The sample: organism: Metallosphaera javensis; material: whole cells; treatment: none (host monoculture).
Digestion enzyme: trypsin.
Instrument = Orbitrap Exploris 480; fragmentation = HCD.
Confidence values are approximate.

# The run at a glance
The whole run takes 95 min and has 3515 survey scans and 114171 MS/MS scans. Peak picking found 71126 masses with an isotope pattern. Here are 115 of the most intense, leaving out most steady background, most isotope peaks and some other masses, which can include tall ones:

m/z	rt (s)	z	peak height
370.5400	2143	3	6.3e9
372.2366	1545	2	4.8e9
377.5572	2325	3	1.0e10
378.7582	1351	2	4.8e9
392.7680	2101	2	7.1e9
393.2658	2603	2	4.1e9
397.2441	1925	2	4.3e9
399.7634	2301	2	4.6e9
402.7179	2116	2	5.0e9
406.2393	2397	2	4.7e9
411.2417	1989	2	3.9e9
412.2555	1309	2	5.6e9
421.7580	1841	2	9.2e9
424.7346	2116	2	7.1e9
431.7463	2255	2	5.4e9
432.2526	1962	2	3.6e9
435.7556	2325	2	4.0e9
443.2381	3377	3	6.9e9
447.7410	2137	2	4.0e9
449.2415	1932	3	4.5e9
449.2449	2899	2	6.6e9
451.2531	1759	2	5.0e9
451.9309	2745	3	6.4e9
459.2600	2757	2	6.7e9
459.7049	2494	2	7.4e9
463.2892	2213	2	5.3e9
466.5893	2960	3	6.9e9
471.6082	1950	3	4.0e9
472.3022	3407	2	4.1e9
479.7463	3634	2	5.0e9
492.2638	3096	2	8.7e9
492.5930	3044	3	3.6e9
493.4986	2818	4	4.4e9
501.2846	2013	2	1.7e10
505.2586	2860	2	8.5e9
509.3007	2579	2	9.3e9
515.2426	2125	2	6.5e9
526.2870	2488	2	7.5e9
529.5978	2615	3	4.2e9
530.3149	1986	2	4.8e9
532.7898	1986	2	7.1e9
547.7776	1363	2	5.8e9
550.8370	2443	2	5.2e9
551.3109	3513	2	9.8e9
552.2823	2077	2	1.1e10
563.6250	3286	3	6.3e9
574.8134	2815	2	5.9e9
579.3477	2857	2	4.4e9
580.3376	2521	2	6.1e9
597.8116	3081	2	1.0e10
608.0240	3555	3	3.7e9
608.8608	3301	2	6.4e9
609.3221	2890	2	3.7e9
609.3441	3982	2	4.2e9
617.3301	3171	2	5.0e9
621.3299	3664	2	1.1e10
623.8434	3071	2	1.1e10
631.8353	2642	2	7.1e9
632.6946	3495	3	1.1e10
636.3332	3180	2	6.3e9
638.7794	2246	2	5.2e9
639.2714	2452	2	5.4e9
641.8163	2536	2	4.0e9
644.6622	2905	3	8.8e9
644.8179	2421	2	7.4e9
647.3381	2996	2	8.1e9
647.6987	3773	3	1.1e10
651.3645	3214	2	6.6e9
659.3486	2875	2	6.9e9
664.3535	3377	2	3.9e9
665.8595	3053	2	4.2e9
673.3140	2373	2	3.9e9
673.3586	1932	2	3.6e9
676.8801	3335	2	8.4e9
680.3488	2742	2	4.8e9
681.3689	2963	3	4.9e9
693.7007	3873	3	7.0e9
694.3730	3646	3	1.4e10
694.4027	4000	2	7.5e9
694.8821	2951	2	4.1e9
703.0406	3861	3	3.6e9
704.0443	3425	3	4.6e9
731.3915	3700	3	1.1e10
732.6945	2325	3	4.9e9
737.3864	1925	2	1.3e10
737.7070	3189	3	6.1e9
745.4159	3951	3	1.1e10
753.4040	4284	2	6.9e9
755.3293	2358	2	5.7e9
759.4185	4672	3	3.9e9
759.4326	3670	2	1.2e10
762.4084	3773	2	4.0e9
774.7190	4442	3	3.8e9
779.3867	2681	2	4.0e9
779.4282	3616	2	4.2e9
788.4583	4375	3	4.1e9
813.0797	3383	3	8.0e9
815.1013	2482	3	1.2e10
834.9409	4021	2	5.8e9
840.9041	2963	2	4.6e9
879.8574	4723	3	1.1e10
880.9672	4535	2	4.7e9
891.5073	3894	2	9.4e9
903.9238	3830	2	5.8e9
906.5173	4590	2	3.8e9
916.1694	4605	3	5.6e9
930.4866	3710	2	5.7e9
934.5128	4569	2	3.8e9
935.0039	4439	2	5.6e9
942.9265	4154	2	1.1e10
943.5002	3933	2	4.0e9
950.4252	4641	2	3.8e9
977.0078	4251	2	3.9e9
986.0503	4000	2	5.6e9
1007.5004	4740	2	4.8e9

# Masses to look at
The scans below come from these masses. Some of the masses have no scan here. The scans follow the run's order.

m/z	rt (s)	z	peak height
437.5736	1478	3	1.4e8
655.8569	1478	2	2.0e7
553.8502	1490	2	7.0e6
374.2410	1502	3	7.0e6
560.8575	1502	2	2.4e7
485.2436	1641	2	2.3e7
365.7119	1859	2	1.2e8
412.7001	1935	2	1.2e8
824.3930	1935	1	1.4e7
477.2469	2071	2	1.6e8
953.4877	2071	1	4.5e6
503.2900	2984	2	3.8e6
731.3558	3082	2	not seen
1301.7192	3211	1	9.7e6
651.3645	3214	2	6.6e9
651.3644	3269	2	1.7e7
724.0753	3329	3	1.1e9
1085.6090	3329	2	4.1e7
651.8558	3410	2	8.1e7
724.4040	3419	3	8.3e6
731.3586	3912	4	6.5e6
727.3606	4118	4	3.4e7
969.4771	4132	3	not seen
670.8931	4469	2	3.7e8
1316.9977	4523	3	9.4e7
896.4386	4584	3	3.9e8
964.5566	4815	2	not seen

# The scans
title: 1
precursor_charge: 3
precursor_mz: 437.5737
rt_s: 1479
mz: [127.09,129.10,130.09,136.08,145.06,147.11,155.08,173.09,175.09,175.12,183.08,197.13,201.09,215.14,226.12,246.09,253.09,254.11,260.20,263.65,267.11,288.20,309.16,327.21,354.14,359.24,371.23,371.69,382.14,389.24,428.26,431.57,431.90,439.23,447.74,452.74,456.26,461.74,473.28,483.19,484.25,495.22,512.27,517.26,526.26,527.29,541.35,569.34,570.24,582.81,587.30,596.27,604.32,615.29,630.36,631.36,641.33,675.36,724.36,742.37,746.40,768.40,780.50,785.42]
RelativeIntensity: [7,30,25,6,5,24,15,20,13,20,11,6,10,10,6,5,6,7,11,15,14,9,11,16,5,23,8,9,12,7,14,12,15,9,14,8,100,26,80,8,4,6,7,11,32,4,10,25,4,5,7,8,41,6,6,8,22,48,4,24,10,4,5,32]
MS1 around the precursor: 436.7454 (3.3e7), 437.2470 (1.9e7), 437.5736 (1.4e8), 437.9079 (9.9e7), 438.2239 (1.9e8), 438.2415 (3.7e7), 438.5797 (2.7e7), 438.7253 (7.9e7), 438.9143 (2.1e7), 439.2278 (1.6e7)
Top candidate: RLGELTDHELK (secure, 99%)
Fragment matches: 456.26 [b4], 526.26 [b9++], 785.42 [b7], 129.10 [y1-H2O], 461.74 [b8++], 569.34 [b5], 130.09 [y1-NH3], 147.11 [y1], 742.37 [y6], 641.33 [y5], 327.21 [b3], 431.90 [precursor-NH3+++], 263.65 [y4++], 428.26 [a4], 267.11 [int. HE], 431.57 [precursor-H2O+++], 382.14 [int. DHE], 260.20 [y2], 517.26 [b9-H2O++], 215.14 [int. LT], 541.35 [a5], 371.69 [y6++], 439.23 [b4-NH3], 483.19 [int. TDHE], 371.23 [y3-H2O], 452.74 [b8-H2O++], 512.27 [y9-H2O++], 127.09 [b2-NH3++], 389.24 [y3], 197.13 [int. LT-H2O], 253.09 [int. DH], 495.22 [int. DHEL], 354.14 [int. TDH], 582.81 [b10++], 724.36 [y6-H2O]
Likely interfering peptide: EAAMNALR (2+, m/z 438.22): 175.12 [y1], 201.09 [b2], 288.20 [y2], 359.24 [y3], 473.28 [y4], 604.32 [y5], 675.36 [y6], 746.40 [y7]

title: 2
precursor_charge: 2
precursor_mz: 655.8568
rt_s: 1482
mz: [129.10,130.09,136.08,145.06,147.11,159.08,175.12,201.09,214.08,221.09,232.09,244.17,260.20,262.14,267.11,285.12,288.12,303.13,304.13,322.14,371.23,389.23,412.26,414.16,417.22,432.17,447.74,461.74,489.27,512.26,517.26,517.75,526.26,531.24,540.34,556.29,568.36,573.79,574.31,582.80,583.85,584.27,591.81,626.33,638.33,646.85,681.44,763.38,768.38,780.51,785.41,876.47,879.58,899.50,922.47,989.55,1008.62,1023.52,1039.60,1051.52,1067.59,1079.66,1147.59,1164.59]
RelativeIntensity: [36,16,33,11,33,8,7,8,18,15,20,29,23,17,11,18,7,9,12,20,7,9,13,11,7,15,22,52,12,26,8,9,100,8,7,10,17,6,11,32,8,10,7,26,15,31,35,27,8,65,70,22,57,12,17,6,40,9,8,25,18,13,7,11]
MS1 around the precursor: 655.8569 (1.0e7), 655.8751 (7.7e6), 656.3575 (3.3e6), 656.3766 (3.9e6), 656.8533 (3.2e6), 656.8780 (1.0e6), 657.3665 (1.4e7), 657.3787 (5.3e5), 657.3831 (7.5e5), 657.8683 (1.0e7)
Same neutral mass as scan 1, at another charge and at about the same time. The peaks in common include scan 1's b7, b8++, b9++, b10++, y1 and y2.
Top candidate: RLGELTDHELK (probable, 90%)
Fragment matches: 526.26 [b9++], 785.41 [b7], 461.74 [b8++], 129.10 [y1-H2O], 147.11 [y1], 582.80 [b10++], 646.85 [precursor-H2O++], 512.26 [y9-H2O++], 1051.52 [b9], 260.20 [y2], 922.47 [b8], 130.09 [y1-NH3], 1023.52 [y9-H2O], 517.75 [b9-NH3++], 768.38 [b7-NH3], 517.26 [b9-H2O++], 371.23 [y3-H2O], 573.79 [b10-H2O++]
Likely interfering peptide: SGSAEVVLRPAPK (2+, m/z 655.87): 145.06 [b2], 232.09 [b3], 244.17 [y2], 303.13 [b4], 412.26 [y4], 432.17 [b5], 531.24 [b6], 568.36 [y5], 681.44 [y6], 780.51 [y7], 879.58 [y8], 899.50 [b9], 1008.62 [y9], 1067.59 [b11], 1079.66 [y10]

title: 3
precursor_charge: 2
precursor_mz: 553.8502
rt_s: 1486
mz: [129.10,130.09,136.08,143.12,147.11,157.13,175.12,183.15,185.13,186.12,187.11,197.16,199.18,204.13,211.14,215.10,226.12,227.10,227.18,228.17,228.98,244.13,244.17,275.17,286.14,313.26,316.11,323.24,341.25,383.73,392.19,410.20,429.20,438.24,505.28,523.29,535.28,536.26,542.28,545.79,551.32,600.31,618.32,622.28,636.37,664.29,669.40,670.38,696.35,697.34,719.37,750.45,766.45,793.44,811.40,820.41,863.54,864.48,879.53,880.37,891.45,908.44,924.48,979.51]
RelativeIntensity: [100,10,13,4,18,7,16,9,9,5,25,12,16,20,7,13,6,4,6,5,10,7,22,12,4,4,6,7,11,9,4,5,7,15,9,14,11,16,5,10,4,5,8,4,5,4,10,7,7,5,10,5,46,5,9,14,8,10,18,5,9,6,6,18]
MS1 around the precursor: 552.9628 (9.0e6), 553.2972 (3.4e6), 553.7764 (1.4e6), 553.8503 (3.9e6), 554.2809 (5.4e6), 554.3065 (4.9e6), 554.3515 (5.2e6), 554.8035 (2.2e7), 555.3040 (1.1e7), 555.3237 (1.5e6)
Top candidate: KVLPPQSIPK (secure, 99%)
Fragment matches: 129.10 [y1-H2O], 766.45 [y7], 244.17 [y2], 147.11 [y1], 879.53 [y8], 523.29 [int. PPQSI], 341.25 [b3], 669.40 [y6], 130.09 [y1-NH3], 383.73 [y7++], 863.54 [b8], 323.24 [b3-H2O], 211.14 [b2-NH3], 228.17 [b2], 750.45 [b7], 410.20 [int. PPQS], 313.26 [a3]

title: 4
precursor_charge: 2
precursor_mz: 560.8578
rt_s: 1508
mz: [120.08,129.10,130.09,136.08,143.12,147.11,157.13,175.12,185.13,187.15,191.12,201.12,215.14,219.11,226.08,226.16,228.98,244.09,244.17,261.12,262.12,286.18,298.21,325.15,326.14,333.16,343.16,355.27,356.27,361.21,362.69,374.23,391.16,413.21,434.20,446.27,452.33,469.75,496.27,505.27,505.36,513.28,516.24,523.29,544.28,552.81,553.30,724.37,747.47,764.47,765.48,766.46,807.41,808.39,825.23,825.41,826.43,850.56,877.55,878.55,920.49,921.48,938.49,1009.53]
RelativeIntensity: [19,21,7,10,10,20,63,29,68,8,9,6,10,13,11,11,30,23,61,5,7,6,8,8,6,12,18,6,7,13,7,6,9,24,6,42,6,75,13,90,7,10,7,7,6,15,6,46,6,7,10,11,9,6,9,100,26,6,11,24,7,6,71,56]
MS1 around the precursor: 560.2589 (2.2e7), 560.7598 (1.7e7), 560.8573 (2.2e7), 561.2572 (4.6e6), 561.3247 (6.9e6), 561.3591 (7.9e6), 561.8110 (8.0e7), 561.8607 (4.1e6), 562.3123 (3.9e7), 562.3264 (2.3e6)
Top candidate: K[+14.0157]VLPPQSIPK (uncertain, 40%); other (uncertain, 60%)
Fragment matches: 244.17 [y2], 129.10 [y1-H2O], 147.11 [y1], 766.46 [y7], 226.16 [y2-H2O], 877.55 [b8], 130.09 [y1-NH3], 764.47 [b7], 374.23 [b7-NH3++], 355.27 [b3], 452.33 [b4]

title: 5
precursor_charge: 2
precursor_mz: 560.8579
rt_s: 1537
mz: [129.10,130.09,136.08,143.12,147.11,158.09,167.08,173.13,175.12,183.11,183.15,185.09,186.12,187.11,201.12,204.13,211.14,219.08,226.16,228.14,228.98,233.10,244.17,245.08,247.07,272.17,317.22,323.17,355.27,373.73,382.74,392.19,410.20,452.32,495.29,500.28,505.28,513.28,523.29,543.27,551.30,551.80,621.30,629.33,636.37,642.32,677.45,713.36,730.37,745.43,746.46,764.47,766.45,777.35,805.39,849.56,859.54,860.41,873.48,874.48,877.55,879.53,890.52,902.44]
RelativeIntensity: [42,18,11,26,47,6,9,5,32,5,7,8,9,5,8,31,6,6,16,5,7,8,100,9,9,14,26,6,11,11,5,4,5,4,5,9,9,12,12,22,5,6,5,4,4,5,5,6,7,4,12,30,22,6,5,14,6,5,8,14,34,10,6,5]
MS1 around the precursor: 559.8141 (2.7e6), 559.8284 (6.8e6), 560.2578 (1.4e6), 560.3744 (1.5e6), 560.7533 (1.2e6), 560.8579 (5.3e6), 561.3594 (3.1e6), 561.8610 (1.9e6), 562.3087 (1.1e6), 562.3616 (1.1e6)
Relative to scan 3, the neutral mass is about 14.02 Da heavier. Shared peaks include scan 3's y1, y2, y7 and y8. Moved by the same mass: scan 3's b3 to 355.27, b7 to 764.47, b8 to 877.55.
Top candidate: K[+14.0157]VLPPQSIPK (probable, 90%)
Fragment matches: 244.17 [y2], 147.11 [y1], 129.10 [y1-H2O], 877.55 [b8], 764.47 [b7], 766.45 [y7], 130.09 [y1-NH3], 226.16 [y2-H2O], 849.56 [a8], 746.46 [b7-H2O], 523.29 [int. PPQSI], 373.73 [b7-H2O++], 355.27 [b3], 879.53 [y8], 859.54 [b8-H2O], 323.17 [int. PPQ], 382.74 [b7++], 410.20 [int. PPQS], 452.32 [b4]

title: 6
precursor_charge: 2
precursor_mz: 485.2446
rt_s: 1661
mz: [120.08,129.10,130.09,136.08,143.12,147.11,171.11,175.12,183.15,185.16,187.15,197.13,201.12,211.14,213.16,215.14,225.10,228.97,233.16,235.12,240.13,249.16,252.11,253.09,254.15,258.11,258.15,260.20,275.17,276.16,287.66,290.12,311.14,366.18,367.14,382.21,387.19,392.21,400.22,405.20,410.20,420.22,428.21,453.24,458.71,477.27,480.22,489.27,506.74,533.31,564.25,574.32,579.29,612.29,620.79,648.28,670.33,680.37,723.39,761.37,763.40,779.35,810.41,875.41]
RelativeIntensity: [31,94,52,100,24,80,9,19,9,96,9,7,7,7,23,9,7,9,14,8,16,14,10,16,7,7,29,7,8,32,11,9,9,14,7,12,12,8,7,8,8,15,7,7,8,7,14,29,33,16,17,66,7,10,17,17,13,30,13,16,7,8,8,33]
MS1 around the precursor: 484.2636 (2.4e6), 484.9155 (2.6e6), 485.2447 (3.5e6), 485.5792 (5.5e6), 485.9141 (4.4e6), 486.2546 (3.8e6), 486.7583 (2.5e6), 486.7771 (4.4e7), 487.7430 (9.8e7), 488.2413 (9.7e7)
Top candidate: AAM[+15.9949]FLTGSR (probable, 90%)
Fragment matches: 120.08 [imm. F], 680.37 [y6], 175.12 [y1], 533.31 [y5], 420.22 [y4], 290.12 [b3], 405.20 [y7-H2O++], 453.24 [precursor-CH4SO++]

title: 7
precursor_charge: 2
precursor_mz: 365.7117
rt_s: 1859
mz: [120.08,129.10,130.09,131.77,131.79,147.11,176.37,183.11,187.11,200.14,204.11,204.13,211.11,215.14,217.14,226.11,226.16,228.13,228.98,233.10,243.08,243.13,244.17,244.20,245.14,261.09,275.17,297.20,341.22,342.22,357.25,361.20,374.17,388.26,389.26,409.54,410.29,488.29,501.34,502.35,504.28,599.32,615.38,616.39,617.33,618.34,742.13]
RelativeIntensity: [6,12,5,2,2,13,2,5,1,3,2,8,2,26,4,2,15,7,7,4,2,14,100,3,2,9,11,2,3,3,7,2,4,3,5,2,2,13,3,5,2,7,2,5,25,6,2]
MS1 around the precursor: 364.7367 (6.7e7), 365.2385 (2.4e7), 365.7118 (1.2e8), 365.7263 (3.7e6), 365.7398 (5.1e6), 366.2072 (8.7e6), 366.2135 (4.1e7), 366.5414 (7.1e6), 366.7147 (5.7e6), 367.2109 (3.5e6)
Top candidate: not identified
Several fragments fit a peptide of similar m/z: LNLIAGK (2+, m/z 364.74): 147.11 [y1], 204.13 [y2], 228.13 [b2], 275.17 [y3], 341.22 [b3], 388.26 [y4], 501.34 [y5], 615.38 [y6]

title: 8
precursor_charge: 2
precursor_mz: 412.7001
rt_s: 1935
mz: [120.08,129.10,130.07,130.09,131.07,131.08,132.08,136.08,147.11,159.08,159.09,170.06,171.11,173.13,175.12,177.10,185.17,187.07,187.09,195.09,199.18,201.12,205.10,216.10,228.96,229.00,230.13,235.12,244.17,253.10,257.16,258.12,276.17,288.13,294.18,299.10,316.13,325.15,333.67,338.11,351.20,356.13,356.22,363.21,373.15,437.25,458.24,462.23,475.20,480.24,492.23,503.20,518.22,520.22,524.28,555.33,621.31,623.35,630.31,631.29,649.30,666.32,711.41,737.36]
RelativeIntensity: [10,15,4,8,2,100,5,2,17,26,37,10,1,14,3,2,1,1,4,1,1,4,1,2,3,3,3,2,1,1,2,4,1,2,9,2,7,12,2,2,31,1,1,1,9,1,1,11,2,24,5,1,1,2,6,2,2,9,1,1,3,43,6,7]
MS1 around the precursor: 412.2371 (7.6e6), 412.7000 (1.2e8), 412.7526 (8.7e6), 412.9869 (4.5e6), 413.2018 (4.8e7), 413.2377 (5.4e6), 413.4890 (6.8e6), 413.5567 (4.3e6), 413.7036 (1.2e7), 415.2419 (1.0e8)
Top candidate: SAWEGFK (secure, 99%)
Fragment matches: 131.08 [a2], 666.32 [y5], 159.09 [imm. W], 351.20 [y3], 159.08 [b2], 480.24 [y4], 147.11 [y1], 129.10 [y1-H2O], 325.15 [y5-NH3++], 462.23 [y4-H2O], 120.08 [imm. F], 373.15 [int. WEG], 294.18 [y2], 130.09 [y1-NH3], 316.13 [int. WE], 737.36 [y6], 258.12 [int. AW], 649.30 [y5-NH3], 230.13 [int. AW-CO], 177.10 [int. GF-CO], 288.13 [int. WE-CO], 333.67 [y5++], 520.22 [int. WEGF], 276.17 [y2-H2O], 205.10 [int. GF]

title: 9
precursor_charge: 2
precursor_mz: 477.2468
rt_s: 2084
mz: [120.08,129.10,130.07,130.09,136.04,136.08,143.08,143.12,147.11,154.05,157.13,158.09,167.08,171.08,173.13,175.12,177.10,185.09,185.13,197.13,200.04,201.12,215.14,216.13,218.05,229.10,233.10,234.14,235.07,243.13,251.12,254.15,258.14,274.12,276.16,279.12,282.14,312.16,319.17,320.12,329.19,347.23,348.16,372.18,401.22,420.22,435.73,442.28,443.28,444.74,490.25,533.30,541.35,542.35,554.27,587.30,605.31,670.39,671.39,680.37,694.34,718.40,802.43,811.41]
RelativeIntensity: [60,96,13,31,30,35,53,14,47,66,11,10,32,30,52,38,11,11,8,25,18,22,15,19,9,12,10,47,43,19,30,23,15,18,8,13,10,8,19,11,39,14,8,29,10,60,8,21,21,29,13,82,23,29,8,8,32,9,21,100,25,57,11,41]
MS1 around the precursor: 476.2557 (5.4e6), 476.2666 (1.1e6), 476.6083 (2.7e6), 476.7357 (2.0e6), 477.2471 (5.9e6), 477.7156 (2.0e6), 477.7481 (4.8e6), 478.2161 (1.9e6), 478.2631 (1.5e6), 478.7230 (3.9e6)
Compared with scan 6, this peptide measures about 16.00 Da lighter. Shared peaks include scan 6's y1, y4, y5 and y6. Moved by the same mass: scan 6's b3 to 274.12.
Top candidate: AAMFLTGSR (secure, 99%)
Fragment matches: 680.37 [y6], 533.30 [y5], 120.08 [imm. F], 420.22 [y4], 143.08 [b2], 811.41 [y7], 175.12 [y1], 319.17 [y3], 274.12 [b3], 158.09 [y1-NH3]

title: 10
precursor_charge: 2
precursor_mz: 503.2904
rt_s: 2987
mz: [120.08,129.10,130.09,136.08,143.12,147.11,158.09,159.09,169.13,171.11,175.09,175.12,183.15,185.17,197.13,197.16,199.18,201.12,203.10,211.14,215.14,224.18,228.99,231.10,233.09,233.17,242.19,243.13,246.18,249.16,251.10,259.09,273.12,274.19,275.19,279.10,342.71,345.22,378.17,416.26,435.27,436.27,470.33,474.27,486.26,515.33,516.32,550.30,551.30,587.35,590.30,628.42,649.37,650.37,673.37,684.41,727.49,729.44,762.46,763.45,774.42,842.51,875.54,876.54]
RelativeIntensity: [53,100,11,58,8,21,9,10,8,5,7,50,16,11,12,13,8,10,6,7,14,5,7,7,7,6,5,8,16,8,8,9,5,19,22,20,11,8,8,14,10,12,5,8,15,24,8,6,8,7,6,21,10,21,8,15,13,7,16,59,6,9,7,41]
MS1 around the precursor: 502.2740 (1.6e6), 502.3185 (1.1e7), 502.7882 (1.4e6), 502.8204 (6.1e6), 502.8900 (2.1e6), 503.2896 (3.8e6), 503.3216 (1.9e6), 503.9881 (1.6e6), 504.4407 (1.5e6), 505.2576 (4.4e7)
Top candidate: YDVLVAGLR (secure, 99%)
Fragment matches: 136.08 [imm. Y], 175.12 [y1], 515.33 [y5], 628.42 [y6], 279.10 [b2], 416.26 [y4], 727.49 [y7], 842.51 [y8], 158.09 [y1-NH3], 345.22 [y3], 378.17 [b3], 251.10 [a2]

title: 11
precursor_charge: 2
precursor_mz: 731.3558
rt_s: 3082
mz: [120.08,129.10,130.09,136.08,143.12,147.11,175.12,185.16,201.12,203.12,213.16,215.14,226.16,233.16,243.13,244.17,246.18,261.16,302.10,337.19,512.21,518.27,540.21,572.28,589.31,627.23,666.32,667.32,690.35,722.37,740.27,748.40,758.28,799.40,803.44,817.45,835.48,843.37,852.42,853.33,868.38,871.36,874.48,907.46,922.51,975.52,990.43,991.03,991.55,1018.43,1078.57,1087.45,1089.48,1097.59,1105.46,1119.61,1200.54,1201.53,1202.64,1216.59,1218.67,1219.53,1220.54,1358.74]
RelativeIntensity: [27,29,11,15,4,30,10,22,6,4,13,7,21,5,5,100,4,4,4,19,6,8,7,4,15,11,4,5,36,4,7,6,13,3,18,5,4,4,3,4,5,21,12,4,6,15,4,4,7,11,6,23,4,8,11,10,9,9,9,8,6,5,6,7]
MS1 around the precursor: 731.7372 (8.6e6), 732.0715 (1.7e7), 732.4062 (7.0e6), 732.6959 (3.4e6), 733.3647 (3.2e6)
Top candidate: DGETHSMLFSIPK (secure, 99%)
Fragment matches: 244.17 [y2], 147.11 [y1], 129.10 [y1-H2O], 120.08 [imm. F], 1087.45 [b10-H2O], 871.36 [b8], 226.16 [y2-H2O], 758.28 [b7], 1018.43 [b9], 627.23 [b6], 130.09 [y1-NH3], 1105.46 [b10], 1200.54 [b11-H2O], 540.21 [b5], 740.27 [b7-H2O], 512.21 [a5], 922.51 [y8], 201.12 [int. SI], 233.16 [int. LF-CO], 261.16 [int. LF], 835.48 [y7], 302.10 [b3], 990.43 [a9], 843.37 [a8]

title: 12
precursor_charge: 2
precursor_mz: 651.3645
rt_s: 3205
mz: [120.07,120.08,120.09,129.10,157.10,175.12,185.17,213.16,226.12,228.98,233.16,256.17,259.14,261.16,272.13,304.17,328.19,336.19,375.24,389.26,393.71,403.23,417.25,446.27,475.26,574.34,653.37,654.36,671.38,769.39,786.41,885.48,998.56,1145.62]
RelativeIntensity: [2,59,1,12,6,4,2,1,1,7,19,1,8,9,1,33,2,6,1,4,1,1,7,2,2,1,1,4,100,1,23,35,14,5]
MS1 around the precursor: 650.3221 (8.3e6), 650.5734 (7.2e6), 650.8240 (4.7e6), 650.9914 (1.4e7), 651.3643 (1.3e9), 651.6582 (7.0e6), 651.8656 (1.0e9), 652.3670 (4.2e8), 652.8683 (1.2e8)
Top candidate: GVFIVDPQGTIR (secure, 99%)
Fragment matches: 671.38 [y6], 120.08 [imm. F], 885.48 [y8], 304.17 [b3], 786.41 [y7], 233.16 [int. FI-CO], 998.56 [y9], 129.10 [a2], 261.16 [int. FI], 417.25 [b4], 157.10 [b2], 336.19 [y6++], 1145.62 [y10], 175.12 [y1], 389.26 [y3], 654.36 [y6-NH3], 446.27 [y4], 185.17 [int. IV-CO], 328.19 [int. IVD], 226.12 [int. PQ], 653.37 [y6-H2O], 769.39 [y7-NH3], 213.16 [int. IV], 574.34 [y5], 393.71 [y7++]

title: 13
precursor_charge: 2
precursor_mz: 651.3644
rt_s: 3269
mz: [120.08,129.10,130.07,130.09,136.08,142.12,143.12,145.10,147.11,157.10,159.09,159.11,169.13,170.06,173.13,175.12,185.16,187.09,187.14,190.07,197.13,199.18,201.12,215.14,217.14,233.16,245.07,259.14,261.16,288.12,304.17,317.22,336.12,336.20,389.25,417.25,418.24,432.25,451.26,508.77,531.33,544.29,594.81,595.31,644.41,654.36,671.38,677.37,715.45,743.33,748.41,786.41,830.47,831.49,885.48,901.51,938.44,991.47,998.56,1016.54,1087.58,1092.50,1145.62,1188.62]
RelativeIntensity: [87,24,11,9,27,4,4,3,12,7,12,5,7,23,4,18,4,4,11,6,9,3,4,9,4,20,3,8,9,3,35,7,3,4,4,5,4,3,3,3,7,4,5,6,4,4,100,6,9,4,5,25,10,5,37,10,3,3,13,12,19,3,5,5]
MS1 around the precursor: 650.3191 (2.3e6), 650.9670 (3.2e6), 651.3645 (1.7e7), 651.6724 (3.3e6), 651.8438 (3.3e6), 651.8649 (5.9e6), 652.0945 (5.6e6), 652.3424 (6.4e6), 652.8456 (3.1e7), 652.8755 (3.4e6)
The same precursor as scan 12. The peaks in common include that scan's y1, y3, y6, y6++, y7, y8, y9 and y10.
Top candidate: GVFIVDPQGTIR (secure, 99%)
Fragment matches: 671.38 [y6], 120.08 [imm. F], 885.48 [y8], 304.17 [b3], 786.41 [y7], 129.10 [a2], 233.16 [int. FI-CO], 175.12 [y1], 998.56 [y9], 187.14 [int. TI-CO], 215.14 [int. TI], 197.13 [int. TI-H2O], 261.16 [int. FI], 157.10 [b2], 1145.62 [y10], 417.25 [b4], 336.20 [y6++], 389.25 [y3], 654.36 [y6-NH3]

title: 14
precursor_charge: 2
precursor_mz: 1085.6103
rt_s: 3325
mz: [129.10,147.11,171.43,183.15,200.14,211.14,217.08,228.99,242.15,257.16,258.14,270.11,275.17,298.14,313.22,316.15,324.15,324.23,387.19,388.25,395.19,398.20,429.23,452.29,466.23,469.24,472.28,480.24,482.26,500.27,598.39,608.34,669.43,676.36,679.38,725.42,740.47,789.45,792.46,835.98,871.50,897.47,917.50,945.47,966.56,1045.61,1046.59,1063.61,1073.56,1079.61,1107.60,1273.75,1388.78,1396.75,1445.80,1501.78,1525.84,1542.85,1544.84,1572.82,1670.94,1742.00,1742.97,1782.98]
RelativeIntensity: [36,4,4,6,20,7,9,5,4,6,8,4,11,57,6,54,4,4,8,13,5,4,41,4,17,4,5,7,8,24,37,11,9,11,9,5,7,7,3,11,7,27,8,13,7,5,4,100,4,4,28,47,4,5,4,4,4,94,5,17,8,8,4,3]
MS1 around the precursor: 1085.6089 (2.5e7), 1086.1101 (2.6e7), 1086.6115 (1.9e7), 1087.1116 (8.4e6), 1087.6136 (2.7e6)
Top candidate: DTVIAKPGDPIPPEAAPILQK (secure, 99%)
Fragment matches: 1063.61 [y10], 1542.85 [y15], 298.14 [b3-H2O], 316.15 [b3], 1273.75 [y12], 429.23 [b4], 598.39 [y5], 129.10 [y1-H2O], 1107.60 [b11], 897.47 [b9], 500.27 [b5], 200.14 [int. AK], 466.23 [int. PPEAA], 1572.82 [b16], 388.25 [y3], 835.98 [y16++], 275.17 [y2], 217.08 [b2], 669.43 [y6], 482.26 [b5-H2O], 1670.94 [y16], 258.14 [y2-NH3], 1742.00 [y17], 740.47 [y7], 480.24 [int. PGDPI], 966.56 [y9], 871.50 [y17++], 211.14 [int. PI], 313.22 [int. IAK], 183.15 [int. PI-CO], 257.16 [y2-H2O], 472.28 [a5], 1544.84 [a16], 395.19 [int. PPEA], 725.42 [b7], 1045.61 [y10-H2O], 147.11 [y1], 1445.80 [y14], 398.20 [int. KPGD], 270.11 [int. PGD], 1079.61 [a11], 324.23 [int. PIL], 1501.78 [b15], 324.15 [int. PPE], 1388.78 [y13], 1046.59 [y10-NH3], 242.15 [int. LQ]

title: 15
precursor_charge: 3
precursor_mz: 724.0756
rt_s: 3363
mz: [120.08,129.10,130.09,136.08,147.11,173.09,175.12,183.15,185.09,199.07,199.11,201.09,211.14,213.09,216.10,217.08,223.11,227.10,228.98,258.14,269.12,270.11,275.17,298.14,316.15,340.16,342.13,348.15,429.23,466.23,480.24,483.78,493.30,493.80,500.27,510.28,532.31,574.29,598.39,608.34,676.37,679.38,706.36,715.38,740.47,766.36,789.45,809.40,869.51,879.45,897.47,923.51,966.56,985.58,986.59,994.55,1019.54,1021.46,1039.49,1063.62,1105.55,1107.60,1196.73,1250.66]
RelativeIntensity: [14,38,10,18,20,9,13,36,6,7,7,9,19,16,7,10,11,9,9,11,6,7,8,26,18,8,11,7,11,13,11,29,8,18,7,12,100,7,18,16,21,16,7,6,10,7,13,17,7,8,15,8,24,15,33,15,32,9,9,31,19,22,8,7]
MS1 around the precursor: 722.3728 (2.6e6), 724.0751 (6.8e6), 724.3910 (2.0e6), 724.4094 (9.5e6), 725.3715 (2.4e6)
The same neutral mass as scan 14, in a different charge state. Shared peaks include that scan's b9, b11, y1, y2, y5, y7, y9 and y10.
Top candidate: DTVIAKPGDPIPPEAAPILQK (secure, 99%)
Fragment matches: 532.31 [y10++], 129.10 [y1-H2O], 183.15 [int. PI-CO], 1063.62 [y10], 483.78 [y9++], 298.14 [b3-H2O], 966.56 [y9], 1107.60 [b11], 147.11 [y1], 211.14 [int. PI], 598.39 [y5], 316.15 [b3], 213.09 [int. DP], 897.47 [b9], 466.23 [int. PPEAA], 429.23 [b4], 480.24 [int. PGDPI], 258.14 [y2-NH3], 130.09 [y1-NH3], 740.47 [y7], 217.08 [b2], 227.10 [int. PE], 201.09 [int. EA], 173.09 [int. EA-CO], 275.17 [y2], 879.45 [b9-H2O], 500.27 [b5], 270.11 [int. PGD], 199.07 [b2-H2O], 869.51 [y8], 199.11 [int. PE-CO], 185.09 [int. DP-CO]

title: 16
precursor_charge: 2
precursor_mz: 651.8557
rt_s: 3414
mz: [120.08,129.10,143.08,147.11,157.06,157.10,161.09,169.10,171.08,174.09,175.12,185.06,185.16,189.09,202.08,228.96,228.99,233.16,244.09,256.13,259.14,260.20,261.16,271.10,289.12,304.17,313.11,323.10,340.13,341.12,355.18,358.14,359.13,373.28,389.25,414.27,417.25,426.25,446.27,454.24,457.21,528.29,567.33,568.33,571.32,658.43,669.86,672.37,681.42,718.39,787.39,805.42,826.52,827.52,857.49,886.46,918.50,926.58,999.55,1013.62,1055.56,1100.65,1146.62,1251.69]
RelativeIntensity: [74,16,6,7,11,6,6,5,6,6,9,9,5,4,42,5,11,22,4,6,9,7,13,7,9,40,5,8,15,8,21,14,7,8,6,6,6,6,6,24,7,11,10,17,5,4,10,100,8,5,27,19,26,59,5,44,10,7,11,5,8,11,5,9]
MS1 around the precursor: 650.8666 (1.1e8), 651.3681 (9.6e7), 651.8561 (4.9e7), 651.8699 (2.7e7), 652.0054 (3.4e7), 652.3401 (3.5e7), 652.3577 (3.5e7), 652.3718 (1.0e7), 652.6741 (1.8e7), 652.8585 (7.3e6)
Relative to scan 12, the neutral mass is about 0.98 Da heavier. Recurring here: that scan's b2, b3, b4, y1, y3 and y4. Moved by the same mass: that scan's y6 to 672.37, y7 to 787.39, y8 to 886.46, y9 to 999.55, y10 to 1146.62.
Top candidate: GVFIVDPQ[+0.9840]GTIR (secure, 98%)
Fragment matches: 672.37 [y6], 120.08 [imm. F], 886.46 [y8], 304.17 [b3], 787.39 [y7], 129.10 [a2], 999.55 [y9], 175.12 [y1], 157.10 [b2], 446.27 [y4], 389.25 [y3], 417.25 [b4], 1146.62 [y10]

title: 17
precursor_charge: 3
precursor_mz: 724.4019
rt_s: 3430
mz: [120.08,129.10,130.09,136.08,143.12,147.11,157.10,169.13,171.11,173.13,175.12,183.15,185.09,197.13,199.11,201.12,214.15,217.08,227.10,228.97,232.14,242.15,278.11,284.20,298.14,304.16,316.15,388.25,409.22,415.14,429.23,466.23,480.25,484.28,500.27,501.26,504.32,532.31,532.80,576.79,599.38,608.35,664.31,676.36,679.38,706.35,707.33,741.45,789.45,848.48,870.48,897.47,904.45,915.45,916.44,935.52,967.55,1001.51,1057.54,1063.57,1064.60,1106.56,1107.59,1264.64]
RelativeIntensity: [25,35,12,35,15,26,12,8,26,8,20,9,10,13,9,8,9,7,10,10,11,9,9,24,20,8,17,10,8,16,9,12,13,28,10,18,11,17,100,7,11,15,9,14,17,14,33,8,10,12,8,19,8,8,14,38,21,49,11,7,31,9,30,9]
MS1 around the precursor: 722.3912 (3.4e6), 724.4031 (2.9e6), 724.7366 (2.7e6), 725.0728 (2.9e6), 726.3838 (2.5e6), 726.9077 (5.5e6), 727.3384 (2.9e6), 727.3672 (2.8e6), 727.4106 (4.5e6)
Relative to scan 14, this peptide measures about 0.98 Da heavier. The peaks in common include scan 14's b2, b3, b4, b5, b9, b11 and y1. Shifted by that mass: scan 14's y5 to 599.38, y7 to 741.45, y9 to 967.55, y10 to 1064.60.
Top candidate: DTVIAKPGDPIPPEAAPILQ[+0.9840]K (favoured, 70%); other (outside chance, 30%)
Fragment matches: 532.80 [y10++], 129.10 [y1-H2O], 1064.60 [y10], 1107.59 [b11], 484.28 [y9++], 147.11 [y1], 284.20 [int. VIA], 967.55 [y9], 298.14 [b3-H2O], 897.47 [b9], 316.15 [b3], 480.25 [int. PGDPI], 466.23 [int. PPEAA], 130.09 [y1-NH3], 599.38 [y5], 500.27 [b5], 429.23 [b4], 741.45 [y7], 870.48 [y8], 217.08 [b2]

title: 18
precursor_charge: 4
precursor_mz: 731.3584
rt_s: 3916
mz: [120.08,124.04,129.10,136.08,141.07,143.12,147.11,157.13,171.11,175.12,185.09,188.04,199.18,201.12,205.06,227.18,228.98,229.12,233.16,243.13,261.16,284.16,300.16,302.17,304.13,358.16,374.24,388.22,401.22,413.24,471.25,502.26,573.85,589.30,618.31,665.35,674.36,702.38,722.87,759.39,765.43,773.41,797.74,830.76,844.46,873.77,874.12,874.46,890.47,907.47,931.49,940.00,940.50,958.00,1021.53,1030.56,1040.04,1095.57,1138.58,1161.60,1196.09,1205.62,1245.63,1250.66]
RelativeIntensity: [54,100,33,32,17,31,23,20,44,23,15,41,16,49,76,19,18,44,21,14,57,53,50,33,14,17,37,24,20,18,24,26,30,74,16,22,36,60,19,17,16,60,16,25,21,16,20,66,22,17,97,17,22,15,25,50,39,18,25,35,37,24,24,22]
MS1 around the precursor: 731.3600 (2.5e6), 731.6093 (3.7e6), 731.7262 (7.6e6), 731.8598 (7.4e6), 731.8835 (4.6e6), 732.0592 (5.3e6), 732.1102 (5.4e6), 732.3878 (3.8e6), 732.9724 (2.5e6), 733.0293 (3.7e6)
Top candidate: not identified

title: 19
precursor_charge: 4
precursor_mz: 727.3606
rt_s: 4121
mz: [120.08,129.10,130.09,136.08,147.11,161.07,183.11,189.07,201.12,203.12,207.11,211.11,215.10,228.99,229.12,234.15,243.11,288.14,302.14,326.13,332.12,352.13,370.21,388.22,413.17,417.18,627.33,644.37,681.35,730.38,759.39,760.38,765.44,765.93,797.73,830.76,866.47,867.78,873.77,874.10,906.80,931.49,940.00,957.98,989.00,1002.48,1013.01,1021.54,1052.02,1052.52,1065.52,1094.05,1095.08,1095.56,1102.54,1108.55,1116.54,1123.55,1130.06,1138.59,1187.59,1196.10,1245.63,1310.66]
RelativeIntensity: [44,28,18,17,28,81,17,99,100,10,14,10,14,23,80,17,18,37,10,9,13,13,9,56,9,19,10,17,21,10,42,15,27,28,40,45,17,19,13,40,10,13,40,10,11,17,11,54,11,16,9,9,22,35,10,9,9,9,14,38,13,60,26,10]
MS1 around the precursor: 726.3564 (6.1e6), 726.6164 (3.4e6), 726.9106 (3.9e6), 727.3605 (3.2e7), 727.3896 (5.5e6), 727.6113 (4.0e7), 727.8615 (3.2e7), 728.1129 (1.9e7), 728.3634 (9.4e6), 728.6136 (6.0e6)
Top candidate: GMVEVDSFYFSDLERPK[+27.9949]PFFVPGSK (favoured, 65%); other (outside chance, 35%)
Fragment matches: 201.12 [int. VE-CO], 189.07 [b2], 161.07 [a2], 229.12 [int. VE], 1196.10 [y20++], 388.22 [y4], 1021.54 [y17++], 830.76 [y21+++], 120.08 [imm. F], 759.39 [y19+++], 940.00 [y16++], 797.73 [y20+++], 1138.59 [y19++], 288.14 [b3], 147.11 [y1], 129.10 [y1-H2O], 765.93 [y13++ iso1], 765.44 [y13++], 1245.63 [y21++], 1095.08 [y18++], 681.35 [y17+++], 417.18 [b4], 130.09 [y1-NH3], 234.15 [y2], 866.47 [y15++], 644.37 [y11++], 136.08 [imm. Y], 215.10 [int. VD], 1130.06 [y19-NH3++], 1187.59 [y20-NH3++], 931.49 [y16-NH3++], 873.77 [y22+++], 1013.01 [y17-NH3++], 906.80 [y23+++], 211.11 [int. VE-H2O], 302.14 [int. VDS], 730.38 [y18+++], 370.21 [y4-H2O]

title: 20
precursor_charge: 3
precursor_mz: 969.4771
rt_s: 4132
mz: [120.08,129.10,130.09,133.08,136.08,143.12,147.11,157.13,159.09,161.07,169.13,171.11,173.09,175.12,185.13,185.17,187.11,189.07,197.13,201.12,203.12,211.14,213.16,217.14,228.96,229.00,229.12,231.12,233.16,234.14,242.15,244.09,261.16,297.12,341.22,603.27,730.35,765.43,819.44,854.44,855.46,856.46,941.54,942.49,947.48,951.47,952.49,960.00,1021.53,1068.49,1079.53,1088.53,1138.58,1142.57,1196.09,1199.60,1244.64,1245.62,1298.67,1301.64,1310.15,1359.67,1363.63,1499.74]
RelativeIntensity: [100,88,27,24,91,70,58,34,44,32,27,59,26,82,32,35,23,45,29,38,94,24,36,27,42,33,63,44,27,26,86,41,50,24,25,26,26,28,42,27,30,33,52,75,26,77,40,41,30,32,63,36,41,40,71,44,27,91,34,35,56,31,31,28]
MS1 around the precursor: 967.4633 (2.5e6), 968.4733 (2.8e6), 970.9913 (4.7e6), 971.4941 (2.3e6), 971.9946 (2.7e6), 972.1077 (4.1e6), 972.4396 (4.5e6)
Top candidate: GMVEVDSFYFSDLERPKPFFVPGS[+27.9949]K (outside chance, 15%); GMVEVDSFYFSDLERPK[+27.9949]PFFVPGSK (outside chance, 10%); other (favoured, 75%)
Fragment matches (first sequence): 120.08 [imm. F], 1245.62 [y21++], 136.08 [imm. Y], 129.10 [y1-H2O], 1196.09 [y20++], 147.11 [y1], 1310.15 [y22++], 189.07 [b2], 1138.58 [y19++], 1301.64 [y22-NH3++], 161.07 [a2], 1359.67 [y23++], 1021.53 [y17++], 765.43 [y13++], 130.09 [y1-NH3]

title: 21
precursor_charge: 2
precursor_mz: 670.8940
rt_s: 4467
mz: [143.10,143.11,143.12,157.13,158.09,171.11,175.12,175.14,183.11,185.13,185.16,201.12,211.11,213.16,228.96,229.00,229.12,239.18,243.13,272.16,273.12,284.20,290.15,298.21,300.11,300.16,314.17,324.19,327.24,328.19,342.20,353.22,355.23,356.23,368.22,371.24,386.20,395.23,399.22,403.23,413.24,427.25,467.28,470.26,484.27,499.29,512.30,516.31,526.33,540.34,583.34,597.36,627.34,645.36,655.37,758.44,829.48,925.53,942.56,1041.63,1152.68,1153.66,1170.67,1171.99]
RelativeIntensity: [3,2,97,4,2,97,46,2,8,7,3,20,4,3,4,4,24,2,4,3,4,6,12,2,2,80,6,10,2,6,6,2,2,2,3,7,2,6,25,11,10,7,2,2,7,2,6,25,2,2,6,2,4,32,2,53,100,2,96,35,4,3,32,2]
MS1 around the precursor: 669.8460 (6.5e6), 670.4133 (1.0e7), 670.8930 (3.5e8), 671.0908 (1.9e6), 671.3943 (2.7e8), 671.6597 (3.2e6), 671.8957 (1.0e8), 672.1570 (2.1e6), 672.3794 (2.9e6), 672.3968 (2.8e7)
Top candidate: AVEVLALELLDR (secure, 99%)
Fragment matches: 829.48 [y7], 171.11 [b2], 143.12 [a2], 942.56 [y8], 300.16 [b3], 758.44 [y6], 175.12 [y1], 1041.63 [y9], 645.36 [y5], 1170.67 [y10], 516.31 [y4], 399.22 [b4], 229.12 [int. VE], 201.12 [int. VE-CO], 290.15 [y2], 403.23 [y3], 324.19 [int. EVL-H2O], 413.24 [int. EVLA], 185.13 [int. LA], 427.25 [int. LALE], 314.17 [int. ALE], 512.30 [b5], 342.20 [int. EVL], 583.34 [b6], 284.20 [int. VLA], 328.19 [int. VEV], 243.13 [int. LE], 627.34 [y5-H2O], 273.12 [y2-NH3], 157.13 [int. LA-CO], 211.11 [int. VE-H2O], 213.16 [int. VL], 272.16 [a3], 185.16 [int. VL-CO], 158.09 [y1-NH3], 499.29 [y4-NH3], 298.21 [int. LAL], 386.20 [y3-NH3], 925.53 [y8-NH3]

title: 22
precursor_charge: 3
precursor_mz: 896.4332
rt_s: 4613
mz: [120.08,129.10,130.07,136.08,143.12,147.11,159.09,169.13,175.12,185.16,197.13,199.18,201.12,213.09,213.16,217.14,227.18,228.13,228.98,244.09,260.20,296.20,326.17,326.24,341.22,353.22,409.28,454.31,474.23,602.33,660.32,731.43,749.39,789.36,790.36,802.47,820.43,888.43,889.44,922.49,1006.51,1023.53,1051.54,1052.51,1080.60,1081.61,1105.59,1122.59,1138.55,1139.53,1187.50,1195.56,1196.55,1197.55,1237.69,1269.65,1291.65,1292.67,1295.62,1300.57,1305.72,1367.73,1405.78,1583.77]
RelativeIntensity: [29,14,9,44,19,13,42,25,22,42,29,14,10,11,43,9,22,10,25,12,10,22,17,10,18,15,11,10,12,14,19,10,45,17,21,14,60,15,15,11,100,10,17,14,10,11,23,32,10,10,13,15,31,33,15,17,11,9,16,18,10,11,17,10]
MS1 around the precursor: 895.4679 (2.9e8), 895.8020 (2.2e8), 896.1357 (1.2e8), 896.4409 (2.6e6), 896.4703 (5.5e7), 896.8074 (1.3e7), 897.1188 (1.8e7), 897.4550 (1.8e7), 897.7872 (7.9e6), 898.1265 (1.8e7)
Top candidate: no reliable match

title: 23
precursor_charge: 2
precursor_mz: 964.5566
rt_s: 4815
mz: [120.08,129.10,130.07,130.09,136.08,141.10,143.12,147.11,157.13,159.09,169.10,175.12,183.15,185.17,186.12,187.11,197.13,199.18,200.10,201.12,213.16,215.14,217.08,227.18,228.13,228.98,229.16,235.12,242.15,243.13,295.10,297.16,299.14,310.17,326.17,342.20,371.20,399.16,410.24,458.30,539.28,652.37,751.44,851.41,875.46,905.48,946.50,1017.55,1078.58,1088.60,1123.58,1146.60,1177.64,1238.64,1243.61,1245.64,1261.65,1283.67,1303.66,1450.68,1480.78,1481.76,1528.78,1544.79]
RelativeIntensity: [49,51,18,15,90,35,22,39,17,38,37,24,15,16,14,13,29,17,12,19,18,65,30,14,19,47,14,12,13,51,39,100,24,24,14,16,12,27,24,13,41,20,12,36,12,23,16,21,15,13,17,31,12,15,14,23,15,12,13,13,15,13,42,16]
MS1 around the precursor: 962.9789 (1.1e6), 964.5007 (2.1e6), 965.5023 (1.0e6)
Top candidate: unknown

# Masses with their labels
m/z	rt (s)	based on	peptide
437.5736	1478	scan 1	RLGELTDHELK
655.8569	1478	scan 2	RLGELTDHELK
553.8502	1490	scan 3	KVLPPQSIPK
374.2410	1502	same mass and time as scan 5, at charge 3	K[+14.0157]VLPPQSIPK
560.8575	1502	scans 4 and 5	K[+14.0157]VLPPQSIPK
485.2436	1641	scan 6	AAM[+15.9949]FLTGSR
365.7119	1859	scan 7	unknown
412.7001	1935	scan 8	SAWEGFK
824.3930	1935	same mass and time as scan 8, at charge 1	SAWEGFK
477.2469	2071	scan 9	AAMFLTGSR
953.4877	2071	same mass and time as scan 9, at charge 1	AAMFLTGSR
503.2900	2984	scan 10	YDVLVAGLR
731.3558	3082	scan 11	DGETHSMLFSIPK
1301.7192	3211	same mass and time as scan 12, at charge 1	GVFIVDPQGTIR
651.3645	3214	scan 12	GVFIVDPQGTIR
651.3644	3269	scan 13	GVFIVDPQGTIR
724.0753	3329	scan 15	DTVIAKPGDPIPPEAAPILQK
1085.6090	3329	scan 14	DTVIAKPGDPIPPEAAPILQK
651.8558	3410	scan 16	GVFIVDPQ[+0.9840]GTIR
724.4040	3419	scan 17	DTVIAKPGDPIPPEAAPILQ[+0.9840]K (uncertain)
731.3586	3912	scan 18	unknown
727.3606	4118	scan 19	GMVEVDSFYFSDLERPK[+27.9949]PFFVPGSK (uncertain)
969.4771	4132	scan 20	GMVEVDSFYFSDLERPKPFFVPGS[+27.9949]K (only a guess)
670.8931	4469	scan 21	AVEVLALELLDR
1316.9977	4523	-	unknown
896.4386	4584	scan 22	unknown
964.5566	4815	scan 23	unknown